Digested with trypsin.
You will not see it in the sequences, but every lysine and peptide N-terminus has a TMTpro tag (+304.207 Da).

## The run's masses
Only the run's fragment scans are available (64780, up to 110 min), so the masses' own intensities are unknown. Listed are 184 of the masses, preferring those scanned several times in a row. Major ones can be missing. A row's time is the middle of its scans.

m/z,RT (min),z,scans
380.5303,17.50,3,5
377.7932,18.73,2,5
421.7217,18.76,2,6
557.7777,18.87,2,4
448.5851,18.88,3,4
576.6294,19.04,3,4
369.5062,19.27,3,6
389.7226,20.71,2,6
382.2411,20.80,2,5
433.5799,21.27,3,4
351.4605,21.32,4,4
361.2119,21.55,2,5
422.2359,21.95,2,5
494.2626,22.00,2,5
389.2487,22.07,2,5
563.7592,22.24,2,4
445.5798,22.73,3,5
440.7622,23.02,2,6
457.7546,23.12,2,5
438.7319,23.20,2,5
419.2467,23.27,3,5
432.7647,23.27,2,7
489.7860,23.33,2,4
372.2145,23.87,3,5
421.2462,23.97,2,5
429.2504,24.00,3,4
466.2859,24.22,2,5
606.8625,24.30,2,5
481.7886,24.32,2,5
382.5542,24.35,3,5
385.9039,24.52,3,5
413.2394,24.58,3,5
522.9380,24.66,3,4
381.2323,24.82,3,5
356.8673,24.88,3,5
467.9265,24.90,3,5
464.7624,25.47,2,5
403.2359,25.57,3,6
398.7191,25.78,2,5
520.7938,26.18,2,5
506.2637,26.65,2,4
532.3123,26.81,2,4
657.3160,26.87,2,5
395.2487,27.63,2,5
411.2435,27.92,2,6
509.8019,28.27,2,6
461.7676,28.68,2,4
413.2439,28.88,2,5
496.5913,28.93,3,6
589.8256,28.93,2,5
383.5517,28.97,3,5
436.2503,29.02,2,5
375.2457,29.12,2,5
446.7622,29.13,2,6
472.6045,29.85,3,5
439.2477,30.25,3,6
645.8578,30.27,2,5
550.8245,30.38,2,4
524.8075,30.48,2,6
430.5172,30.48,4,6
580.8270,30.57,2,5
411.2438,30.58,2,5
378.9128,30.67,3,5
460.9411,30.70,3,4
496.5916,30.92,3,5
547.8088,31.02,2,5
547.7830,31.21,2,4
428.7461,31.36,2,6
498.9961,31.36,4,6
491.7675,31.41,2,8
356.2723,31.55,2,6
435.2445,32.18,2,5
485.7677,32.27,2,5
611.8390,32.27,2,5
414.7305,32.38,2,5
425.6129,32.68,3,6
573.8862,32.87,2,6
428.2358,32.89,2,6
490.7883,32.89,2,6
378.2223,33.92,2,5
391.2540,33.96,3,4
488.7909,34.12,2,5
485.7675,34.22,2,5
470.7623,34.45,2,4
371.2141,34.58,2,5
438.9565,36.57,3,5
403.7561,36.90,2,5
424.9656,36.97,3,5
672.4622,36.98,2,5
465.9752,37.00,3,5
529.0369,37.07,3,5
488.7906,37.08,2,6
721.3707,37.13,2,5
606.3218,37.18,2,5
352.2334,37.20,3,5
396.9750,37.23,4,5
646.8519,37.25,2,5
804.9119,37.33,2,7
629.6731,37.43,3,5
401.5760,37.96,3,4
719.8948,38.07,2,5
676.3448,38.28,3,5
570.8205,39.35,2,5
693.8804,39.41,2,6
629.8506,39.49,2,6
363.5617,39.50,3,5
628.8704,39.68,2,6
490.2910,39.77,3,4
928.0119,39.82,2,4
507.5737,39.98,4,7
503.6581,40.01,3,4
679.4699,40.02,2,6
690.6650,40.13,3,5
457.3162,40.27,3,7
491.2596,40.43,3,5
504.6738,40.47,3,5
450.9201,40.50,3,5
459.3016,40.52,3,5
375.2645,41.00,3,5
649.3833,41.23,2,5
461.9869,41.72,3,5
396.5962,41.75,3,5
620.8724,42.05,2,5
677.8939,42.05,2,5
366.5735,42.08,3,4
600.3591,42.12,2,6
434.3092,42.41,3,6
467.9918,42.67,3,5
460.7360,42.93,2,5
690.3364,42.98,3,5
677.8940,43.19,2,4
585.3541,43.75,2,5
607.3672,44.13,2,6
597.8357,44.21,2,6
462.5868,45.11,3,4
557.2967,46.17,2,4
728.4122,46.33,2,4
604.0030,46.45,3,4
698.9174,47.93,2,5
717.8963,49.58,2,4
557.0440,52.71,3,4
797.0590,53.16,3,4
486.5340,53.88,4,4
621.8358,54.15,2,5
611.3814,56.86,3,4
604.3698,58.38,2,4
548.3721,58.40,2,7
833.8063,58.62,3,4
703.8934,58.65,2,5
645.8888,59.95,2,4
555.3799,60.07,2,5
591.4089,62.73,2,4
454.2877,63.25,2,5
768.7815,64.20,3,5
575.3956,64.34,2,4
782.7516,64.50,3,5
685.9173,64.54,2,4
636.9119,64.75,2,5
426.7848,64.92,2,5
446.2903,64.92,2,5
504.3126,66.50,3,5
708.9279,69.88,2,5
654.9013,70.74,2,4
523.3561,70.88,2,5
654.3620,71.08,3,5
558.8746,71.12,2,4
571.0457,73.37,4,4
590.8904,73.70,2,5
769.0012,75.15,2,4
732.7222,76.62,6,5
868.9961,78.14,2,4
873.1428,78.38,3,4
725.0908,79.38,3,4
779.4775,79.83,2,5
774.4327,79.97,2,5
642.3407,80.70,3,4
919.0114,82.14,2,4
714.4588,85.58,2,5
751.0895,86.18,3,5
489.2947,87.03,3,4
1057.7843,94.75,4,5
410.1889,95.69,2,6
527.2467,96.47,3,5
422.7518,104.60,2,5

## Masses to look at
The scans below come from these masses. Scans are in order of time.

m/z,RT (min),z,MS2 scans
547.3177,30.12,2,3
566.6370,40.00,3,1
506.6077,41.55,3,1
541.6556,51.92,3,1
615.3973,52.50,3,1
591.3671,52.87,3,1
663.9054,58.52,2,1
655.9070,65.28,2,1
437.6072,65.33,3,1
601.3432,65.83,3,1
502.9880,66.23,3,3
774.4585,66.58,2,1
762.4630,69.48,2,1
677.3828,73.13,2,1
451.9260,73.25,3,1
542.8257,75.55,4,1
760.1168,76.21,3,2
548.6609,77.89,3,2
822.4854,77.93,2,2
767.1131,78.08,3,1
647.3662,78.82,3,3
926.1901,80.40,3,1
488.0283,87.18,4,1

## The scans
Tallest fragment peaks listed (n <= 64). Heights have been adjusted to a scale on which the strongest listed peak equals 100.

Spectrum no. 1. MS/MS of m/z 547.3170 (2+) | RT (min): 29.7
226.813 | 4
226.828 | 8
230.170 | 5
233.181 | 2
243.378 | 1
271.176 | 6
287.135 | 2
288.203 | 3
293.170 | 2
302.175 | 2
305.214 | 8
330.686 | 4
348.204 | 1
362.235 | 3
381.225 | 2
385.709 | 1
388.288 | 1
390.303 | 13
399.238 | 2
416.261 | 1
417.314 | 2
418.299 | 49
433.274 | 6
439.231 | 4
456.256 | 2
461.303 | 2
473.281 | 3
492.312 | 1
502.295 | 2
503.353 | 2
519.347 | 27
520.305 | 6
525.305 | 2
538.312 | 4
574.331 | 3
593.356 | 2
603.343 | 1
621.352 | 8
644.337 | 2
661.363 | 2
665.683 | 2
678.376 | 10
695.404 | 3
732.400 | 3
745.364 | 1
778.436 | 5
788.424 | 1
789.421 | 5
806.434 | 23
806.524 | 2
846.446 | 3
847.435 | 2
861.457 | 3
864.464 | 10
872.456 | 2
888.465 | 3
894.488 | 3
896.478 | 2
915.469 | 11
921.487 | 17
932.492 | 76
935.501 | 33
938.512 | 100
Interpretation: GASTGQLR
Assignment confidence: 99%
Identified fragments: [(806.434, "b6"), (678.376, "b5"), (305.214, "intact tag"), (621.352, "b4"), (520.305, "b3"), (271.176, "y2-NH3"), (433.274, "b2"), (778.436, "a6"), (538.312, "prec-H2O(2+)"), (574.331, "y5"), (288.203, "y2"), (732.400, "y7"), (362.235, "b1"), (473.281, "y4"), (661.363, "y6"), (593.356, "a4"), (399.238, "y3-NH3"), (456.256, "y4-NH3"), (502.295, "b3-H2O"), (644.337, "y6-NH3"), (603.343, "b4-H2O"), (788.424, "b6-H2O"), (492.312, "a3"), (416.261, "y3")]

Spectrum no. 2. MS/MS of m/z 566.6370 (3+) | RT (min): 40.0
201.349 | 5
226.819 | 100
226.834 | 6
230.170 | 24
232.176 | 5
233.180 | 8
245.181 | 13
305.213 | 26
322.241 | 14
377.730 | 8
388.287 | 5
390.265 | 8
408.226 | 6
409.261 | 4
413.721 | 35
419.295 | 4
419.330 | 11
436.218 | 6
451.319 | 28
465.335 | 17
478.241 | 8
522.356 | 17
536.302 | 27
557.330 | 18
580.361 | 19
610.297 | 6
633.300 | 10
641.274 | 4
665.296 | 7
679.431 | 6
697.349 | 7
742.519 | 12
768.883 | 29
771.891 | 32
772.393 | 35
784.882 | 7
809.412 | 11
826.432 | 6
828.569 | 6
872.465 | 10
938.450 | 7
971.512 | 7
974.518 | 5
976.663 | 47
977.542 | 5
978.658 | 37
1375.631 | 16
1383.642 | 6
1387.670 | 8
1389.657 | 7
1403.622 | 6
Interpretation: RSYDEYEK
Assignment confidence: 95%
Identified fragments: [(413.721, "b4(2+)"), (451.319, "y1"), (305.213, "intact tag"), (580.361, "y2"), (809.412, "b4-NH3"), (872.465, "y4"), (478.241, "b5(2+)"), (938.450, "b5-NH3"), (610.297, "y7-H2O(2+)"), (826.432, "b4")]

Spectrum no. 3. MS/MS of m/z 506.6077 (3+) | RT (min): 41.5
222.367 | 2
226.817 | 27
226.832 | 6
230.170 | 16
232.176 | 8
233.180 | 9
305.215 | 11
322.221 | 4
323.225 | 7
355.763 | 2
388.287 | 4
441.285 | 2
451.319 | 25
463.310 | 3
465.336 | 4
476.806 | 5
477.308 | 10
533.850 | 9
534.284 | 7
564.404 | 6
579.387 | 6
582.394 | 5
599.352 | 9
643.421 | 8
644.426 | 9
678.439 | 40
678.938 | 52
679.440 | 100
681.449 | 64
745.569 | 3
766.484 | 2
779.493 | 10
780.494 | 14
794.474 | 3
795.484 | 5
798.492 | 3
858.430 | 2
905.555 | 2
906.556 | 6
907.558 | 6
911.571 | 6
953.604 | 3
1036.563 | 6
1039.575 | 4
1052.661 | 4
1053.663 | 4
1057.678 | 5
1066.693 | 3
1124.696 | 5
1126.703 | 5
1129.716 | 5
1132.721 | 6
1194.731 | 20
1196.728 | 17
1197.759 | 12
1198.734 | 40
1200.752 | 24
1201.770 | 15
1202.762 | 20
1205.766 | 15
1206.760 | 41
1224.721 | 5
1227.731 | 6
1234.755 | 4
Interpretation: unassigned

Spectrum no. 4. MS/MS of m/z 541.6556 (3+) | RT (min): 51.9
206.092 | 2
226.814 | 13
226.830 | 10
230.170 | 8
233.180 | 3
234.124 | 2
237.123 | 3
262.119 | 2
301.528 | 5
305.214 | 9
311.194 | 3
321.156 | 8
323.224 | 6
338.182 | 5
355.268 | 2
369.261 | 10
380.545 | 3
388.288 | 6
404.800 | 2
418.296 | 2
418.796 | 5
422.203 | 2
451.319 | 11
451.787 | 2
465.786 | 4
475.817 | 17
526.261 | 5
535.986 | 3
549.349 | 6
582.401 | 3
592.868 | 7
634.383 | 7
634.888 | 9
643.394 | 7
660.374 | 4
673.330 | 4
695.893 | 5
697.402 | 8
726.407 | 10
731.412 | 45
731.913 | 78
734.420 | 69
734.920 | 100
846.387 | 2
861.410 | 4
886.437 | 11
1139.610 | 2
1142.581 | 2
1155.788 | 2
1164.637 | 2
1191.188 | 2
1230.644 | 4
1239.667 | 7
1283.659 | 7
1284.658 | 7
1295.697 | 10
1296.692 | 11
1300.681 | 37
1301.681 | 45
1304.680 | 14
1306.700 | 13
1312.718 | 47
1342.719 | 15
Interpretation: KVNFSTYR
Assignment confidence: 90%
Identified fragments: [(475.817, "b3(2+)"), (886.437, "y7"), (369.261, "b1(2+)"), (634.888, "b6-H2O(2+) M+1"), (305.214, "intact tag"), (321.156, "y2-NH3"), (643.394, "b6(2+)"), (592.868, "b5(2+)"), (634.383, "b6-H2O(2+)"), (549.349, "b4(2+)"), (338.182, "y2"), (526.261, "y4"), (418.796, "b2(2+)"), (673.330, "y5"), (422.203, "y3-NH3")]

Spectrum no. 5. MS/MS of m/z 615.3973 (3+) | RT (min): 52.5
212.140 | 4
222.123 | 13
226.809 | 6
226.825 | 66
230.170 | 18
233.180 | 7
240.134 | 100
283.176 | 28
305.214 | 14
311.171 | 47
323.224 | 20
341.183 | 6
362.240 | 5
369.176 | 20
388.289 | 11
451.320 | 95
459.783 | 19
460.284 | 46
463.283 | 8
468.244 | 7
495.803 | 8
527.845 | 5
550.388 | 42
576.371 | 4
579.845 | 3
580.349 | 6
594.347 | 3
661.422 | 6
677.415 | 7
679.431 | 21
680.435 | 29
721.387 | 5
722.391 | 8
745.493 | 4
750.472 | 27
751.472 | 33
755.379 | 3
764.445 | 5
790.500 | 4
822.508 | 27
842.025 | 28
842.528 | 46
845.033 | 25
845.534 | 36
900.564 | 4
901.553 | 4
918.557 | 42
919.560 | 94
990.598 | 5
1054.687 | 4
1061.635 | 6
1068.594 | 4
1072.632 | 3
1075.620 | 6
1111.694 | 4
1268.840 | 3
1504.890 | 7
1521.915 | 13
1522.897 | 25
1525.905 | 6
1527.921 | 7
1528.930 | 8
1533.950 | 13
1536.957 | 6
Interpretation: GTITINGKK
Assignment confidence: 90%
Identified fragments: [(451.320, "y1"), (305.214, "intact tag"), (463.283, "b2"), (677.415, "b4"), (527.845, "y4(2+)"), (362.240, "b1"), (790.500, "b5"), (576.371, "b3"), (1054.687, "y4"), (1268.840, "y6")]

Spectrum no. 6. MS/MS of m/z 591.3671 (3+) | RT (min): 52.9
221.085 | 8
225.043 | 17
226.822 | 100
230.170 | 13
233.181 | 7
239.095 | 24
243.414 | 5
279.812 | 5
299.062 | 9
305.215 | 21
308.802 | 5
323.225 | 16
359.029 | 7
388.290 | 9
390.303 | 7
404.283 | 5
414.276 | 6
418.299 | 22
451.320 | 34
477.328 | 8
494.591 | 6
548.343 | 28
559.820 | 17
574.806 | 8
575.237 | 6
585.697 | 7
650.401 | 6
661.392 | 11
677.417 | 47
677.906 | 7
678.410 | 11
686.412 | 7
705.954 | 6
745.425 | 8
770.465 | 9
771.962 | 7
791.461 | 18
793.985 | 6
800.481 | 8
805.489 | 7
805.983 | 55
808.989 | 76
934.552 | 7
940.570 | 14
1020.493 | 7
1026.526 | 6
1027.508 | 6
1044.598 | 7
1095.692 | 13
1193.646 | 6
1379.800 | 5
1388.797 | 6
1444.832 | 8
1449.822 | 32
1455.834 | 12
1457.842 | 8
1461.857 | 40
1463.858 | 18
Interpretation: LMKNPEK
Assignment confidence: 85%
Identified fragments: [(677.417, "y3"), (451.320, "y1"), (548.343, "b4(2+)"), (418.299, "b1"), (305.215, "intact tag"), (791.461, "y4"), (1095.692, "b4"), (678.410, "y6(2+) M+1"), (661.392, "b6(2+)"), (677.906, "y6(2+)"), (390.303, "a1"), (585.697, "prec-NH3(3+)")]

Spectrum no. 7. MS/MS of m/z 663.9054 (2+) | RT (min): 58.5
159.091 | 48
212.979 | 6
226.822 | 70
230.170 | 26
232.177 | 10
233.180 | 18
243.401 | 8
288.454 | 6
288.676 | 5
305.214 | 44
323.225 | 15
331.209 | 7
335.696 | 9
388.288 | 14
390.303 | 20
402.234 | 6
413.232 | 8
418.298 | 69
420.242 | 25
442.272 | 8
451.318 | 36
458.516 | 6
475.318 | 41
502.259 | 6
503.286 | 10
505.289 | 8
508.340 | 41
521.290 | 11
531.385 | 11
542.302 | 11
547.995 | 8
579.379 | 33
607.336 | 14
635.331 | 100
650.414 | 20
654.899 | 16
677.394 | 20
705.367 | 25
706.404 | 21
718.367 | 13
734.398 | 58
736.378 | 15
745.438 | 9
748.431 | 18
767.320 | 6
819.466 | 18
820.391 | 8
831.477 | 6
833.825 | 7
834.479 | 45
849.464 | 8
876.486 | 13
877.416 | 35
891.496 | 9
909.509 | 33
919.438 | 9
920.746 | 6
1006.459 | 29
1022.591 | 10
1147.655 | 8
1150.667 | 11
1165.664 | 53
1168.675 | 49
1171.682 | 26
Interpretation: LGW(ox)AAGK
Assignment confidence: 90%
Identified fragments: [(418.298, "b1"), (159.091, "immonium W"), (305.214, "intact tag"), (475.318, "b2"), (508.340, "y2"), (451.318, "y1"), (909.509, "y6"), (579.379, "y3"), (677.394, "b3"), (390.303, "a1"), (650.414, "y4"), (748.431, "b4"), (819.466, "b5"), (654.899, "prec-H2O(2+)"), (876.486, "b6")]

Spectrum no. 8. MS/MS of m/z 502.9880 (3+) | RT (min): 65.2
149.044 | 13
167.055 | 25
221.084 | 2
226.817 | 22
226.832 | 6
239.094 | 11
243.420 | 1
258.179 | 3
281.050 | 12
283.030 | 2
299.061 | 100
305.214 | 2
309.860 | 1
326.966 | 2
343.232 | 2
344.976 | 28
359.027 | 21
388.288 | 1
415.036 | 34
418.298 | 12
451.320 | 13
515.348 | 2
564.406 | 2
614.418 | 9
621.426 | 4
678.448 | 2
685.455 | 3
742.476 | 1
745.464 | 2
Interpretation: LPVAGSGGLK
Assignment confidence: 90%
Identified fragments: [(451.320, "y1"), (418.298, "b1"), (614.418, "b3"), (621.426, "y3"), (685.455, "b4"), (678.448, "y4"), (305.214, "intact tag"), (564.406, "y2"), (515.348, "b2"), (742.476, "b5")]

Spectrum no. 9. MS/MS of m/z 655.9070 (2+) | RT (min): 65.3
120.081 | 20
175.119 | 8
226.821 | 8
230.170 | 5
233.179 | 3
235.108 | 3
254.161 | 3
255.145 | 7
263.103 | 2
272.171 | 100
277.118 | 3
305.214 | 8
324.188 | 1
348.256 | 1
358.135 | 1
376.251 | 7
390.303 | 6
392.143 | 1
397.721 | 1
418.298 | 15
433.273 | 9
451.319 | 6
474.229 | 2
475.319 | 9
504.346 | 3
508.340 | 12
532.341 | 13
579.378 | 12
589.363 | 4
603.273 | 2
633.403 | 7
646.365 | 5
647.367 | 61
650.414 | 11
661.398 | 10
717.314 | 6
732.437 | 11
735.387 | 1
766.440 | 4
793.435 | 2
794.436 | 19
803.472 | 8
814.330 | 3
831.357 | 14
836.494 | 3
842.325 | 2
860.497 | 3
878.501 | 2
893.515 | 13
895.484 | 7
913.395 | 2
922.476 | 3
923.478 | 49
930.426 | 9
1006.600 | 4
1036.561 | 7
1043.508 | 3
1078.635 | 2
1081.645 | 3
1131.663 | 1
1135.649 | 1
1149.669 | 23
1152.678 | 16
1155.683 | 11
Relative to scan 7, the neutral mass is about 16.00 Da lighter. Shared peaks include scan 7's b1, b2, y1, y2, y3 and y4. Moved by the same mass: scan 7's b3 to 661.398, b4 to 732.437, b5 to 803.472, b6 to 860.497, y6 to 893.515.
Interpretation: LGWAAGK
Assignment confidence: 99%
Identified fragments: [(418.298, "b1"), (893.515, "y6"), (579.378, "y3"), (508.340, "y2"), (732.437, "b4"), (650.414, "y4"), (661.398, "b3"), (475.319, "b2"), (305.214, "intact tag"), (803.472, "b5"), (633.403, "a3"), (390.303, "a1"), (451.319, "y1"), (836.494, "y5"), (860.497, "b6")]
Another precursor seems to contribute: AGVDFEIVNNESDPR/3 at m/z 656.00, with y1 175.119, y2 272.171, b2 433.273, y4 474.229, b3 532.341, y5 603.273, b4 647.367, y6 717.314, b5 794.436, y7 831.357, b6 923.478, y8 930.426, b7 1036.561, y9 1043.508

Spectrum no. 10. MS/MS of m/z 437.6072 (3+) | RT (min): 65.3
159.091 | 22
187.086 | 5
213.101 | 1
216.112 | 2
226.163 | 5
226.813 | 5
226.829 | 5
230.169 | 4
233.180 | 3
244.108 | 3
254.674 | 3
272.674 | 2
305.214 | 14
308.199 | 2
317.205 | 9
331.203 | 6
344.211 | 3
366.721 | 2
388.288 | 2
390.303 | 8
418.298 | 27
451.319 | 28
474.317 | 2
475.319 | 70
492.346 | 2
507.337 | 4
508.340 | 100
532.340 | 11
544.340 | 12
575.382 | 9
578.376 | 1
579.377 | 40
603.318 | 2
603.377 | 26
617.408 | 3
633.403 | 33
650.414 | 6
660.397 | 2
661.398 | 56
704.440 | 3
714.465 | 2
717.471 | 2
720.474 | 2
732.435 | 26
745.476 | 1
Same neutral mass as scan 9, in a different charge state and at about the same time. Shared peaks include that scan's b1, b2, b3, b4, y1, y2, y3 and y4.
Interpretation: LGWAAGK
Assignment confidence: 99%
Identified fragments: [(508.340, "y2"), (475.319, "b2"), (661.398, "b3"), (579.377, "y3"), (633.403, "a3"), (451.319, "y1"), (418.298, "b1"), (732.435, "b4"), (159.091, "immonium W"), (305.214, "intact tag"), (390.303, "a1"), (650.414, "y4"), (226.163, "y1(2+)"), (704.440, "a4"), (254.674, "y2(2+)"), (244.108, "internal-GW"), (216.112, "internal-GW-CO")]

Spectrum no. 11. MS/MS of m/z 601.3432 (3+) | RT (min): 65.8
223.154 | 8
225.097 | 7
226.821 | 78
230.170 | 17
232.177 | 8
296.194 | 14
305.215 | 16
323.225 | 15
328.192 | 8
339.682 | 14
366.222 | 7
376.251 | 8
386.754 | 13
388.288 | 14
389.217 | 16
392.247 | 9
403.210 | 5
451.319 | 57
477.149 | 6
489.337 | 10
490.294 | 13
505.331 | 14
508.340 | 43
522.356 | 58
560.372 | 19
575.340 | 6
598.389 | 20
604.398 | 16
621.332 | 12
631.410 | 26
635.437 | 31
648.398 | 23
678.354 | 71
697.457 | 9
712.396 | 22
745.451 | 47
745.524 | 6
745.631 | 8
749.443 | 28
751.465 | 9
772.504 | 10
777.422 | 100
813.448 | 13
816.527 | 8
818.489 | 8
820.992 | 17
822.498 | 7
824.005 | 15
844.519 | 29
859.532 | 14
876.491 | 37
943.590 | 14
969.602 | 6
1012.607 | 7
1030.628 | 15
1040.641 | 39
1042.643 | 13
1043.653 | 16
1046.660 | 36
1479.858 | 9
Interpretation: NAMGVVLTGM(ox)GK
Assignment confidence: 99%
Identified fragments: [(777.422, "b5"), (678.354, "b4"), (451.319, "y1"), (508.340, "y2"), (876.491, "b6"), (749.443, "y5-CH4SO"), (648.398, "y4-CH4SO"), (712.396, "y4"), (305.215, "intact tag"), (296.194, "y3-CH4SO(2+)"), (813.448, "y5"), (490.294, "b2"), (621.332, "b3"), (328.192, "y3(2+)")]

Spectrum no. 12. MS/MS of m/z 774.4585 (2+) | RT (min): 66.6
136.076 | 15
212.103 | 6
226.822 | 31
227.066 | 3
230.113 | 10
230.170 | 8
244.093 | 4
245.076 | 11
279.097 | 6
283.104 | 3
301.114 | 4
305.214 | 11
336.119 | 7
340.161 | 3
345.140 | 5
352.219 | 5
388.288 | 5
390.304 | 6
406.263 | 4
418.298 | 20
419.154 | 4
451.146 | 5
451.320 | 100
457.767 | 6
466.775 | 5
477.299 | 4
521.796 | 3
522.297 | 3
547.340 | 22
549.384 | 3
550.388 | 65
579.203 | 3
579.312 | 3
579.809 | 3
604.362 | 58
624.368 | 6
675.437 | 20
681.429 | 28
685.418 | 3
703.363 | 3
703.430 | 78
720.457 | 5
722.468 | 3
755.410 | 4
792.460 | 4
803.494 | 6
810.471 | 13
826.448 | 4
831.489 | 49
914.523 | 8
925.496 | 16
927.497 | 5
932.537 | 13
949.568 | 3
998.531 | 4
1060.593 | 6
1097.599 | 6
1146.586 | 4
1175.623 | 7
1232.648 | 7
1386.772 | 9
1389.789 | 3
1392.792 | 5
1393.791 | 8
Interpretation: TAFMATAVK
Assignment confidence: 99%
Identified fragments: [(451.320, "y1"), (550.388, "y2"), (305.214, "intact tag"), (1097.599, "b8"), (624.368, "b3"), (927.497, "b6"), (755.410, "b4"), (826.448, "b5"), (406.263, "b1"), (477.299, "b2"), (998.531, "b7"), (722.468, "y4")]

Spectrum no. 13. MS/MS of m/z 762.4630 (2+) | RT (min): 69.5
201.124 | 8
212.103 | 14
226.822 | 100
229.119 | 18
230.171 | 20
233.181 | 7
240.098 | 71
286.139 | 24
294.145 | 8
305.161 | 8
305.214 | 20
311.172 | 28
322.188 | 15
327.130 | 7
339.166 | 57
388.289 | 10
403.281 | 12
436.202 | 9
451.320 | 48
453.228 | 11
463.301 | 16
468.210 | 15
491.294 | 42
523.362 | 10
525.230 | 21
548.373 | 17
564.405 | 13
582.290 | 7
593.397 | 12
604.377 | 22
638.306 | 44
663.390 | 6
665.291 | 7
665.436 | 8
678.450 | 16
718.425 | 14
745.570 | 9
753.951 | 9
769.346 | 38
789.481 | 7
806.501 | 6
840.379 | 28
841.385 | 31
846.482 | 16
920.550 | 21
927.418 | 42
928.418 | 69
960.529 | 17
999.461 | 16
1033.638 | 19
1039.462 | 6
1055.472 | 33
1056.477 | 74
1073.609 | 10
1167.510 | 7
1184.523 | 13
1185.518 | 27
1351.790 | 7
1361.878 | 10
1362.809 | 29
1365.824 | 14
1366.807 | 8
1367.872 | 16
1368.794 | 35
Interpretation: WLNQNLK
Assignment confidence: 99%
Identified fragments: [(451.320, "y1"), (491.294, "b1"), (604.377, "b2"), (920.550, "y5"), (305.214, "intact tag"), (1033.638, "y6"), (960.529, "b5"), (678.450, "y3"), (846.482, "b4"), (463.301, "a1"), (718.425, "b3"), (564.405, "y2"), (1073.609, "b6"), (753.951, "prec-NH3(2+)"), (789.481, "y4-NH3"), (806.501, "y4")]

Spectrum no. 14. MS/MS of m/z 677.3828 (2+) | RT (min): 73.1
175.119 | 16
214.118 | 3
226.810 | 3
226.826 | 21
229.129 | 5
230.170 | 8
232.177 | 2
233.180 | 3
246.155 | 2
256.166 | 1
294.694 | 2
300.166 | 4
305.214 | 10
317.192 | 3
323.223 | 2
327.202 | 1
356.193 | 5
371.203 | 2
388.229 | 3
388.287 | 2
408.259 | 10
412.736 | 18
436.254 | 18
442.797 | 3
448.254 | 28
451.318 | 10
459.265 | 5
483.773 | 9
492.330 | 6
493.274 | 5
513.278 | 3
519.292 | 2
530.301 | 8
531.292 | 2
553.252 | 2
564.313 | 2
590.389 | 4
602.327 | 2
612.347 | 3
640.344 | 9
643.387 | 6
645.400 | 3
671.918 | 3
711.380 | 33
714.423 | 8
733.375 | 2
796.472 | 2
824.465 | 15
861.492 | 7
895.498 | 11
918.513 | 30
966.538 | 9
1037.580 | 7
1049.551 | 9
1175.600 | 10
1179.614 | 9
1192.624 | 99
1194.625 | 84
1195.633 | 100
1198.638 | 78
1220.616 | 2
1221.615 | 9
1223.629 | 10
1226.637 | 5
Interpretation: MGFAIAAAAAR
Assignment confidence: 99%
Identified fragments: [(711.380, "b4"), (918.513, "y10"), (436.254, "b1"), (175.119, "y1"), (824.465, "b5"), (895.498, "b6"), (305.214, "intact tag"), (408.259, "a1"), (966.538, "b7"), (640.344, "b3"), (714.423, "y8"), (530.301, "y6"), (861.492, "y9"), (1037.580, "b8"), (643.387, "y7"), (493.274, "b2"), (459.265, "y5"), (229.129, "y2-NH3"), (300.166, "y3-NH3"), (388.229, "y4"), (612.347, "a3"), (214.118, "internal-AAA"), (513.278, "y6-NH3"), (317.192, "y3"), (796.472, "a5"), (246.155, "y2"), (371.203, "y4-NH3"), (256.166, "internal-AIA"), (327.202, "internal-AIAA")]

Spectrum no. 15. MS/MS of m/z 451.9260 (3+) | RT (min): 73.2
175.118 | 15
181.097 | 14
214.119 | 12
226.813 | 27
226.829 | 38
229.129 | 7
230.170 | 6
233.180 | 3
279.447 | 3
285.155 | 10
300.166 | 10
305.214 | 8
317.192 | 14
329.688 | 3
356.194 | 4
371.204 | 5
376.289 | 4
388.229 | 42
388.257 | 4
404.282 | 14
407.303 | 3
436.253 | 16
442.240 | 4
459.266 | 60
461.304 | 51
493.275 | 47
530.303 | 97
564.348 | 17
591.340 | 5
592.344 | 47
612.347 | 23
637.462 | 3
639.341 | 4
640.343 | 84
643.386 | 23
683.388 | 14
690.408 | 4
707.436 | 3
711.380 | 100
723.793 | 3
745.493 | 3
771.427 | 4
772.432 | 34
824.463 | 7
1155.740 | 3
The same neutral mass as scan 14, at another charge and at about the same time. Recurring here: that scan's b4, b5, y1, y3, y4, y5, y6 and y7.
Interpretation: MGFAIAAAAAR
Assignment confidence: 99%
Identified fragments: [(711.380, "b4"), (530.303, "y6"), (640.343, "b3"), (459.266, "y5"), (493.275, "b2"), (388.229, "y4"), (612.347, "a3"), (643.386, "y7"), (436.253, "b1"), (175.118, "y1"), (317.192, "y3"), (683.388, "a4"), (214.119, "internal-AAA"), (300.166, "y3-NH3"), (285.155, "internal-AAAA"), (305.214, "intact tag"), (824.463, "b5"), (229.129, "y2-NH3"), (371.204, "y4-NH3"), (442.240, "y5-NH3")]

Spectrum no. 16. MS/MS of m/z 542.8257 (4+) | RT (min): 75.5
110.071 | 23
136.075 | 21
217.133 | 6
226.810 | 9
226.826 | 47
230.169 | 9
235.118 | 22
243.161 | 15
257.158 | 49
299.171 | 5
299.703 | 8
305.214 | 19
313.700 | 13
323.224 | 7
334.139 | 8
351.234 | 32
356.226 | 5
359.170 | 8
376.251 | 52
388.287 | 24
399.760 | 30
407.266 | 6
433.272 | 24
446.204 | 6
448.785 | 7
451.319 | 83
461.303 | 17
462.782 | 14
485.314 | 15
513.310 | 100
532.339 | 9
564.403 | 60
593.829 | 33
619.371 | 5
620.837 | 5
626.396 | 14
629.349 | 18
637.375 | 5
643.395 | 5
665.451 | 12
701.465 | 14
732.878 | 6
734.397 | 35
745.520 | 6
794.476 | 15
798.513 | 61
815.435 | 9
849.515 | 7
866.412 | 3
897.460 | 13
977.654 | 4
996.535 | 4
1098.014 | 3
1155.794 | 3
Interpretation: AHILGQFDAIPHLK
Assignment confidence: 99%
Identified fragments: [(513.310, "b2"), (451.319, "y1"), (798.513, "y4"), (564.403, "y2"), (376.251, "b1"), (257.158, "b2(2+)"), (593.829, "b8(2+)"), (351.234, "y3(2+)"), (399.760, "y4(2+)"), (110.071, "immonium H"), (235.118, "internal-PH"), (305.214, "intact tag"), (629.349, "b9(2+)"), (485.314, "a2"), (462.782, "b6(2+)"), (701.465, "y3"), (626.396, "b3"), (313.700, "b3(2+)"), (334.139, "internal-FDA"), (299.171, "internal-LGQ"), (620.837, "b9-NH3(2+)")]

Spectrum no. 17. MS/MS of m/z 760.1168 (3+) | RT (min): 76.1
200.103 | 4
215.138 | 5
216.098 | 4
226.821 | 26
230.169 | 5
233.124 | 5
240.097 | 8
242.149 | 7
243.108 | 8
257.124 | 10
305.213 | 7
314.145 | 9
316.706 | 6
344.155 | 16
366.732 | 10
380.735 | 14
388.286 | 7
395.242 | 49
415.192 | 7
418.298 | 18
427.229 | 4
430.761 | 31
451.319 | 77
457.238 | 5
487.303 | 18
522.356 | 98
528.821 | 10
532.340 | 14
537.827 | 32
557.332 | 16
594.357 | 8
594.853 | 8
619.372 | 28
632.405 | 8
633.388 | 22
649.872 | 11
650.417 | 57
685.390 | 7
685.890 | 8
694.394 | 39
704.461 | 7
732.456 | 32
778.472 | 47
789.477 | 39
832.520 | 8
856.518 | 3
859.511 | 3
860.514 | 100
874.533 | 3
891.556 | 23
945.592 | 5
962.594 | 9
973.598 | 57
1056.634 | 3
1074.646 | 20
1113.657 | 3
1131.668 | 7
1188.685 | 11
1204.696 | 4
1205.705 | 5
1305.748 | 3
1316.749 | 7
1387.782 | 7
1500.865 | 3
Interpretation: INSLGALTGGQALQQAK
Assignment confidence: 99%
Identified fragments: [(860.514, "b6"), (522.356, "y2"), (451.319, "y1"), (973.598, "b7"), (650.417, "y3"), (778.472, "y4"), (789.477, "b5"), (732.456, "b4"), (619.372, "b3"), (891.556, "y5"), (633.388, "y3-NH3"), (1074.646, "b8"), (418.298, "b1"), (344.155, "internal-TGGQ"), (532.340, "b2"), (1188.685, "b10"), (257.124, "internal-QQ"), (962.594, "y6"), (314.145, "internal-GGQA"), (632.405, "y3-H2O"), (832.520, "a6"), (243.108, "internal-GGQ"), (305.213, "intact tag"), (242.149, "internal-LQ"), (1316.749, "b11"), (704.461, "a4"), (1131.668, "b9"), (1387.782, "b12"), (1205.705, "y9 M+1"), (215.138, "internal-LT"), (1204.696, "y9"), (200.103, "internal-QA"), (216.098, "internal-TGG"), (1305.748, "y10"), (1056.634, "b8-H2O"), (874.533, "y5-NH3"), (1500.865, "b13"), (1113.657, "b9-H2O")]

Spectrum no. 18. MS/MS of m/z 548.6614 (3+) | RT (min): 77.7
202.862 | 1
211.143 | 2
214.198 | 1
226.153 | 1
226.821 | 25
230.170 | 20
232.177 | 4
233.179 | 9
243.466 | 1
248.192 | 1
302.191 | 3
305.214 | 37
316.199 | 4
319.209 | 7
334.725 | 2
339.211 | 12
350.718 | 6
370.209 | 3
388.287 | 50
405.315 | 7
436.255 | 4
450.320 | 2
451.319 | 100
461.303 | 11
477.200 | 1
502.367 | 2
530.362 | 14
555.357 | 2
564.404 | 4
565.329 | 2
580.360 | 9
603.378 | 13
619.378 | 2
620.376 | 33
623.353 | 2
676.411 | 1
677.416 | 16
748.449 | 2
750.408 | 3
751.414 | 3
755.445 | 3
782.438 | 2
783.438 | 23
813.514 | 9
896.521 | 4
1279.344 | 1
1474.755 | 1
Interpretation: MIAYLAPEK
Assignment confidence: 99%
Identified fragments: [(451.319, "y1"), (305.214, "intact tag"), (620.376, "b3"), (783.438, "b4"), (677.416, "y3"), (339.211, "y3(2+)"), (580.360, "y2"), (436.255, "b1"), (896.521, "b5"), (755.445, "a4"), (748.449, "y4")]

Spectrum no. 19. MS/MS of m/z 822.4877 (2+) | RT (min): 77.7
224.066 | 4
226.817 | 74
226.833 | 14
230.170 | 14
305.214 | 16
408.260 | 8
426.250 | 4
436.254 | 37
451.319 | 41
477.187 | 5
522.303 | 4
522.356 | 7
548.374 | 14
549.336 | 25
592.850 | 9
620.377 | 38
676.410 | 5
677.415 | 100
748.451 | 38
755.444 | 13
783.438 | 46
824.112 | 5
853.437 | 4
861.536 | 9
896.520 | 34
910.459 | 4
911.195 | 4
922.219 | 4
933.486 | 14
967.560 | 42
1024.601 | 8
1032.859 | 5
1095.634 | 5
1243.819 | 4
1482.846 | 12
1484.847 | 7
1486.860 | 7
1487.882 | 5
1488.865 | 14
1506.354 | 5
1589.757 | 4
Same neutral mass as scan 18, at another charge and at about the same time. Recurring here: that scan's b1, b3, b4, b5, y1, y3 and y4.
Interpretation: MIAYLAPEK
Assignment confidence: 99%
Identified fragments: [(677.415, "y3"), (783.438, "b4"), (967.560, "b6"), (451.319, "y1"), (748.451, "y4"), (620.377, "b3"), (436.254, "b1"), (896.520, "b5"), (549.336, "b2"), (305.214, "intact tag"), (755.444, "a4"), (861.536, "y5"), (408.260, "a1"), (1024.601, "y6"), (1095.634, "y7")]

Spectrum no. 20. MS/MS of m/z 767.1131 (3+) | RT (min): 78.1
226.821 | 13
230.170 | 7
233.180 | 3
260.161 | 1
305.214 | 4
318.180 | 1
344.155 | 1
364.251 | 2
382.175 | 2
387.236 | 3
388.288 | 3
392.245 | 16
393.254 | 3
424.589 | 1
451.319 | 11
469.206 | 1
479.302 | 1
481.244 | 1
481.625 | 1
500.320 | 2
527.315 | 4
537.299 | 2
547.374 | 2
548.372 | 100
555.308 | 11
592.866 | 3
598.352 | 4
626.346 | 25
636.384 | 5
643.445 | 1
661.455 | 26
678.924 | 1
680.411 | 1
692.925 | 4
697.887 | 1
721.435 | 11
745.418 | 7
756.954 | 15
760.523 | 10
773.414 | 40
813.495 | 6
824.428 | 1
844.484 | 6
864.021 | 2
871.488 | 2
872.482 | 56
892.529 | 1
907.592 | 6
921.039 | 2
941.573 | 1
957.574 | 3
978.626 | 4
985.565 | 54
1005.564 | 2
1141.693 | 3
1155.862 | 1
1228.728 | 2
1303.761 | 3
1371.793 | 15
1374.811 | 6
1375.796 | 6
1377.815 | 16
Interpretation: KGYINSLGALTGGQALQ
Assignment confidence: 90%
Identified fragments: [(756.954, "b9(2+)"), (721.435, "b8(2+)"), (813.495, "b10(2+)"), (636.384, "b6(2+)"), (305.214, "intact tag"), (692.925, "b7(2+)"), (592.866, "b5(2+)"), (864.021, "b11(2+)"), (921.039, "b13(2+)"), (479.302, "b3(2+)"), (892.529, "b12(2+)"), (260.161, "y2")]

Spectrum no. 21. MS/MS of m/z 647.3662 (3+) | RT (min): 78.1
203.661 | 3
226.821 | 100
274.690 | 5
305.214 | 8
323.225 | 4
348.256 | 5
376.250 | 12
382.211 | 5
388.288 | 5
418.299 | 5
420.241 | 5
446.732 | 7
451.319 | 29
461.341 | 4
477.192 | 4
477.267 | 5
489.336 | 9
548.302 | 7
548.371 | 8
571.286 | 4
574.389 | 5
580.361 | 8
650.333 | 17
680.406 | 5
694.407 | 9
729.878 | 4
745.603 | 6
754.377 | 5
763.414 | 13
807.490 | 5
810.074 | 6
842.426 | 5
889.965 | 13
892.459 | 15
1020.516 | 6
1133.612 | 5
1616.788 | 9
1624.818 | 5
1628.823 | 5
Interpretation: N(deam)TELEQLINEK
Assignment confidence: 99%
Identified fragments: [(451.319, "y1"), (650.333, "b3"), (892.459, "b5"), (763.414, "b4"), (694.407, "y3"), (305.214, "intact tag"), (580.361, "y2"), (1020.516, "b6"), (420.241, "b1"), (807.490, "y4"), (1133.612, "b7")]

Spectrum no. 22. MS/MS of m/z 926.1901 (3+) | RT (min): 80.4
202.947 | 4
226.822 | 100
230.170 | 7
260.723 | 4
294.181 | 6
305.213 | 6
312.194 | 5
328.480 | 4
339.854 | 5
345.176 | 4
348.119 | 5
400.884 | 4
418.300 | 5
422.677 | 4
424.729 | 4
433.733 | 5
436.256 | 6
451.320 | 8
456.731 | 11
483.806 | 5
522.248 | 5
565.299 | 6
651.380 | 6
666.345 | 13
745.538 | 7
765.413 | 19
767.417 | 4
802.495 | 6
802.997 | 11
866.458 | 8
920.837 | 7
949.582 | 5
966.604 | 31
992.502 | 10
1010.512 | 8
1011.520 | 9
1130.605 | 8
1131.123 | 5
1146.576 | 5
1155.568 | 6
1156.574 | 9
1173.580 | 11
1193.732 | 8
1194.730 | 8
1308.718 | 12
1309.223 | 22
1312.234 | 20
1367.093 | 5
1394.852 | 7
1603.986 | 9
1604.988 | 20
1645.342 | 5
Interpretation: METVTGSYPLTVNIPVYKR
Assignment confidence: 99%
Identified fragments: [(966.604, "y5"), (765.413, "b4"), (666.345, "b3"), (802.997, "y11(2+) M+1"), (1173.580, "b8"), (992.502, "b7-H2O"), (1011.520, "b7 M+1"), (1603.986, "y11"), (866.458, "b5"), (1010.512, "b7"), (1194.730, "y7 M+1"), (1193.732, "y7"), (1155.568, "b8-H2O"), (802.495, "y11(2+)"), (294.181, "internal-PLT-H2O"), (305.213, "intact tag"), (565.299, "b2"), (436.256, "b1"), (312.194, "internal-PLT"), (949.582, "y5-NH3"), (483.806, "y5(2+)"), (345.176, "internal-VTGS")]

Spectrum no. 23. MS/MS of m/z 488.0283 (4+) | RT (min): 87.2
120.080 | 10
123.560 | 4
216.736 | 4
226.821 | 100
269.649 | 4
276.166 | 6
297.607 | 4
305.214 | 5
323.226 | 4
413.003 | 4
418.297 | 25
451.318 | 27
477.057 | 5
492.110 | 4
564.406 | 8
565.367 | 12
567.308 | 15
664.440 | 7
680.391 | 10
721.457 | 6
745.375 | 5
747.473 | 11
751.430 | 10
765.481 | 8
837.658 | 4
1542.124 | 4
Interpretation: no peptide assigned

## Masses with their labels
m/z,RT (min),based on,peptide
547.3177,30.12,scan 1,GASTGQLR
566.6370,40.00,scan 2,RSYDEYEK
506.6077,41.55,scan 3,unassigned
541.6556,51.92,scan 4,KVNFSTYR
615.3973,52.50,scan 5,GTITINGKK
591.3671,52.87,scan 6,LMKNPEK
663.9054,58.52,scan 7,LGW(ox)AAGK
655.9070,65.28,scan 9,LGWAAGK
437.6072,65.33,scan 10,LGWAAGK
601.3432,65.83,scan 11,NAMGVVLTGM(ox)GK
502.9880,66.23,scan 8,LPVAGSGGLK
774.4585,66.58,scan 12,TAFMATAVK
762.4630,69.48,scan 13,WLNQNLK
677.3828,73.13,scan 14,MGFAIAAAAAR
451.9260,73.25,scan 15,MGFAIAAAAAR
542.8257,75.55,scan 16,AHILGQFDAIPHLK
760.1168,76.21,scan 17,INSLGALTGGQALQQAK
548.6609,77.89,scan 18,MIAYLAPEK
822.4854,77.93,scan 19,MIAYLAPEK
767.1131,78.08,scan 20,KGYINSLGALTGGQALQ
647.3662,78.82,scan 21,N(deam)TELEQLINEK
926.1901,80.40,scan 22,METVTGSYPLTVNIPVYKR
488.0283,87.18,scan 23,unassigned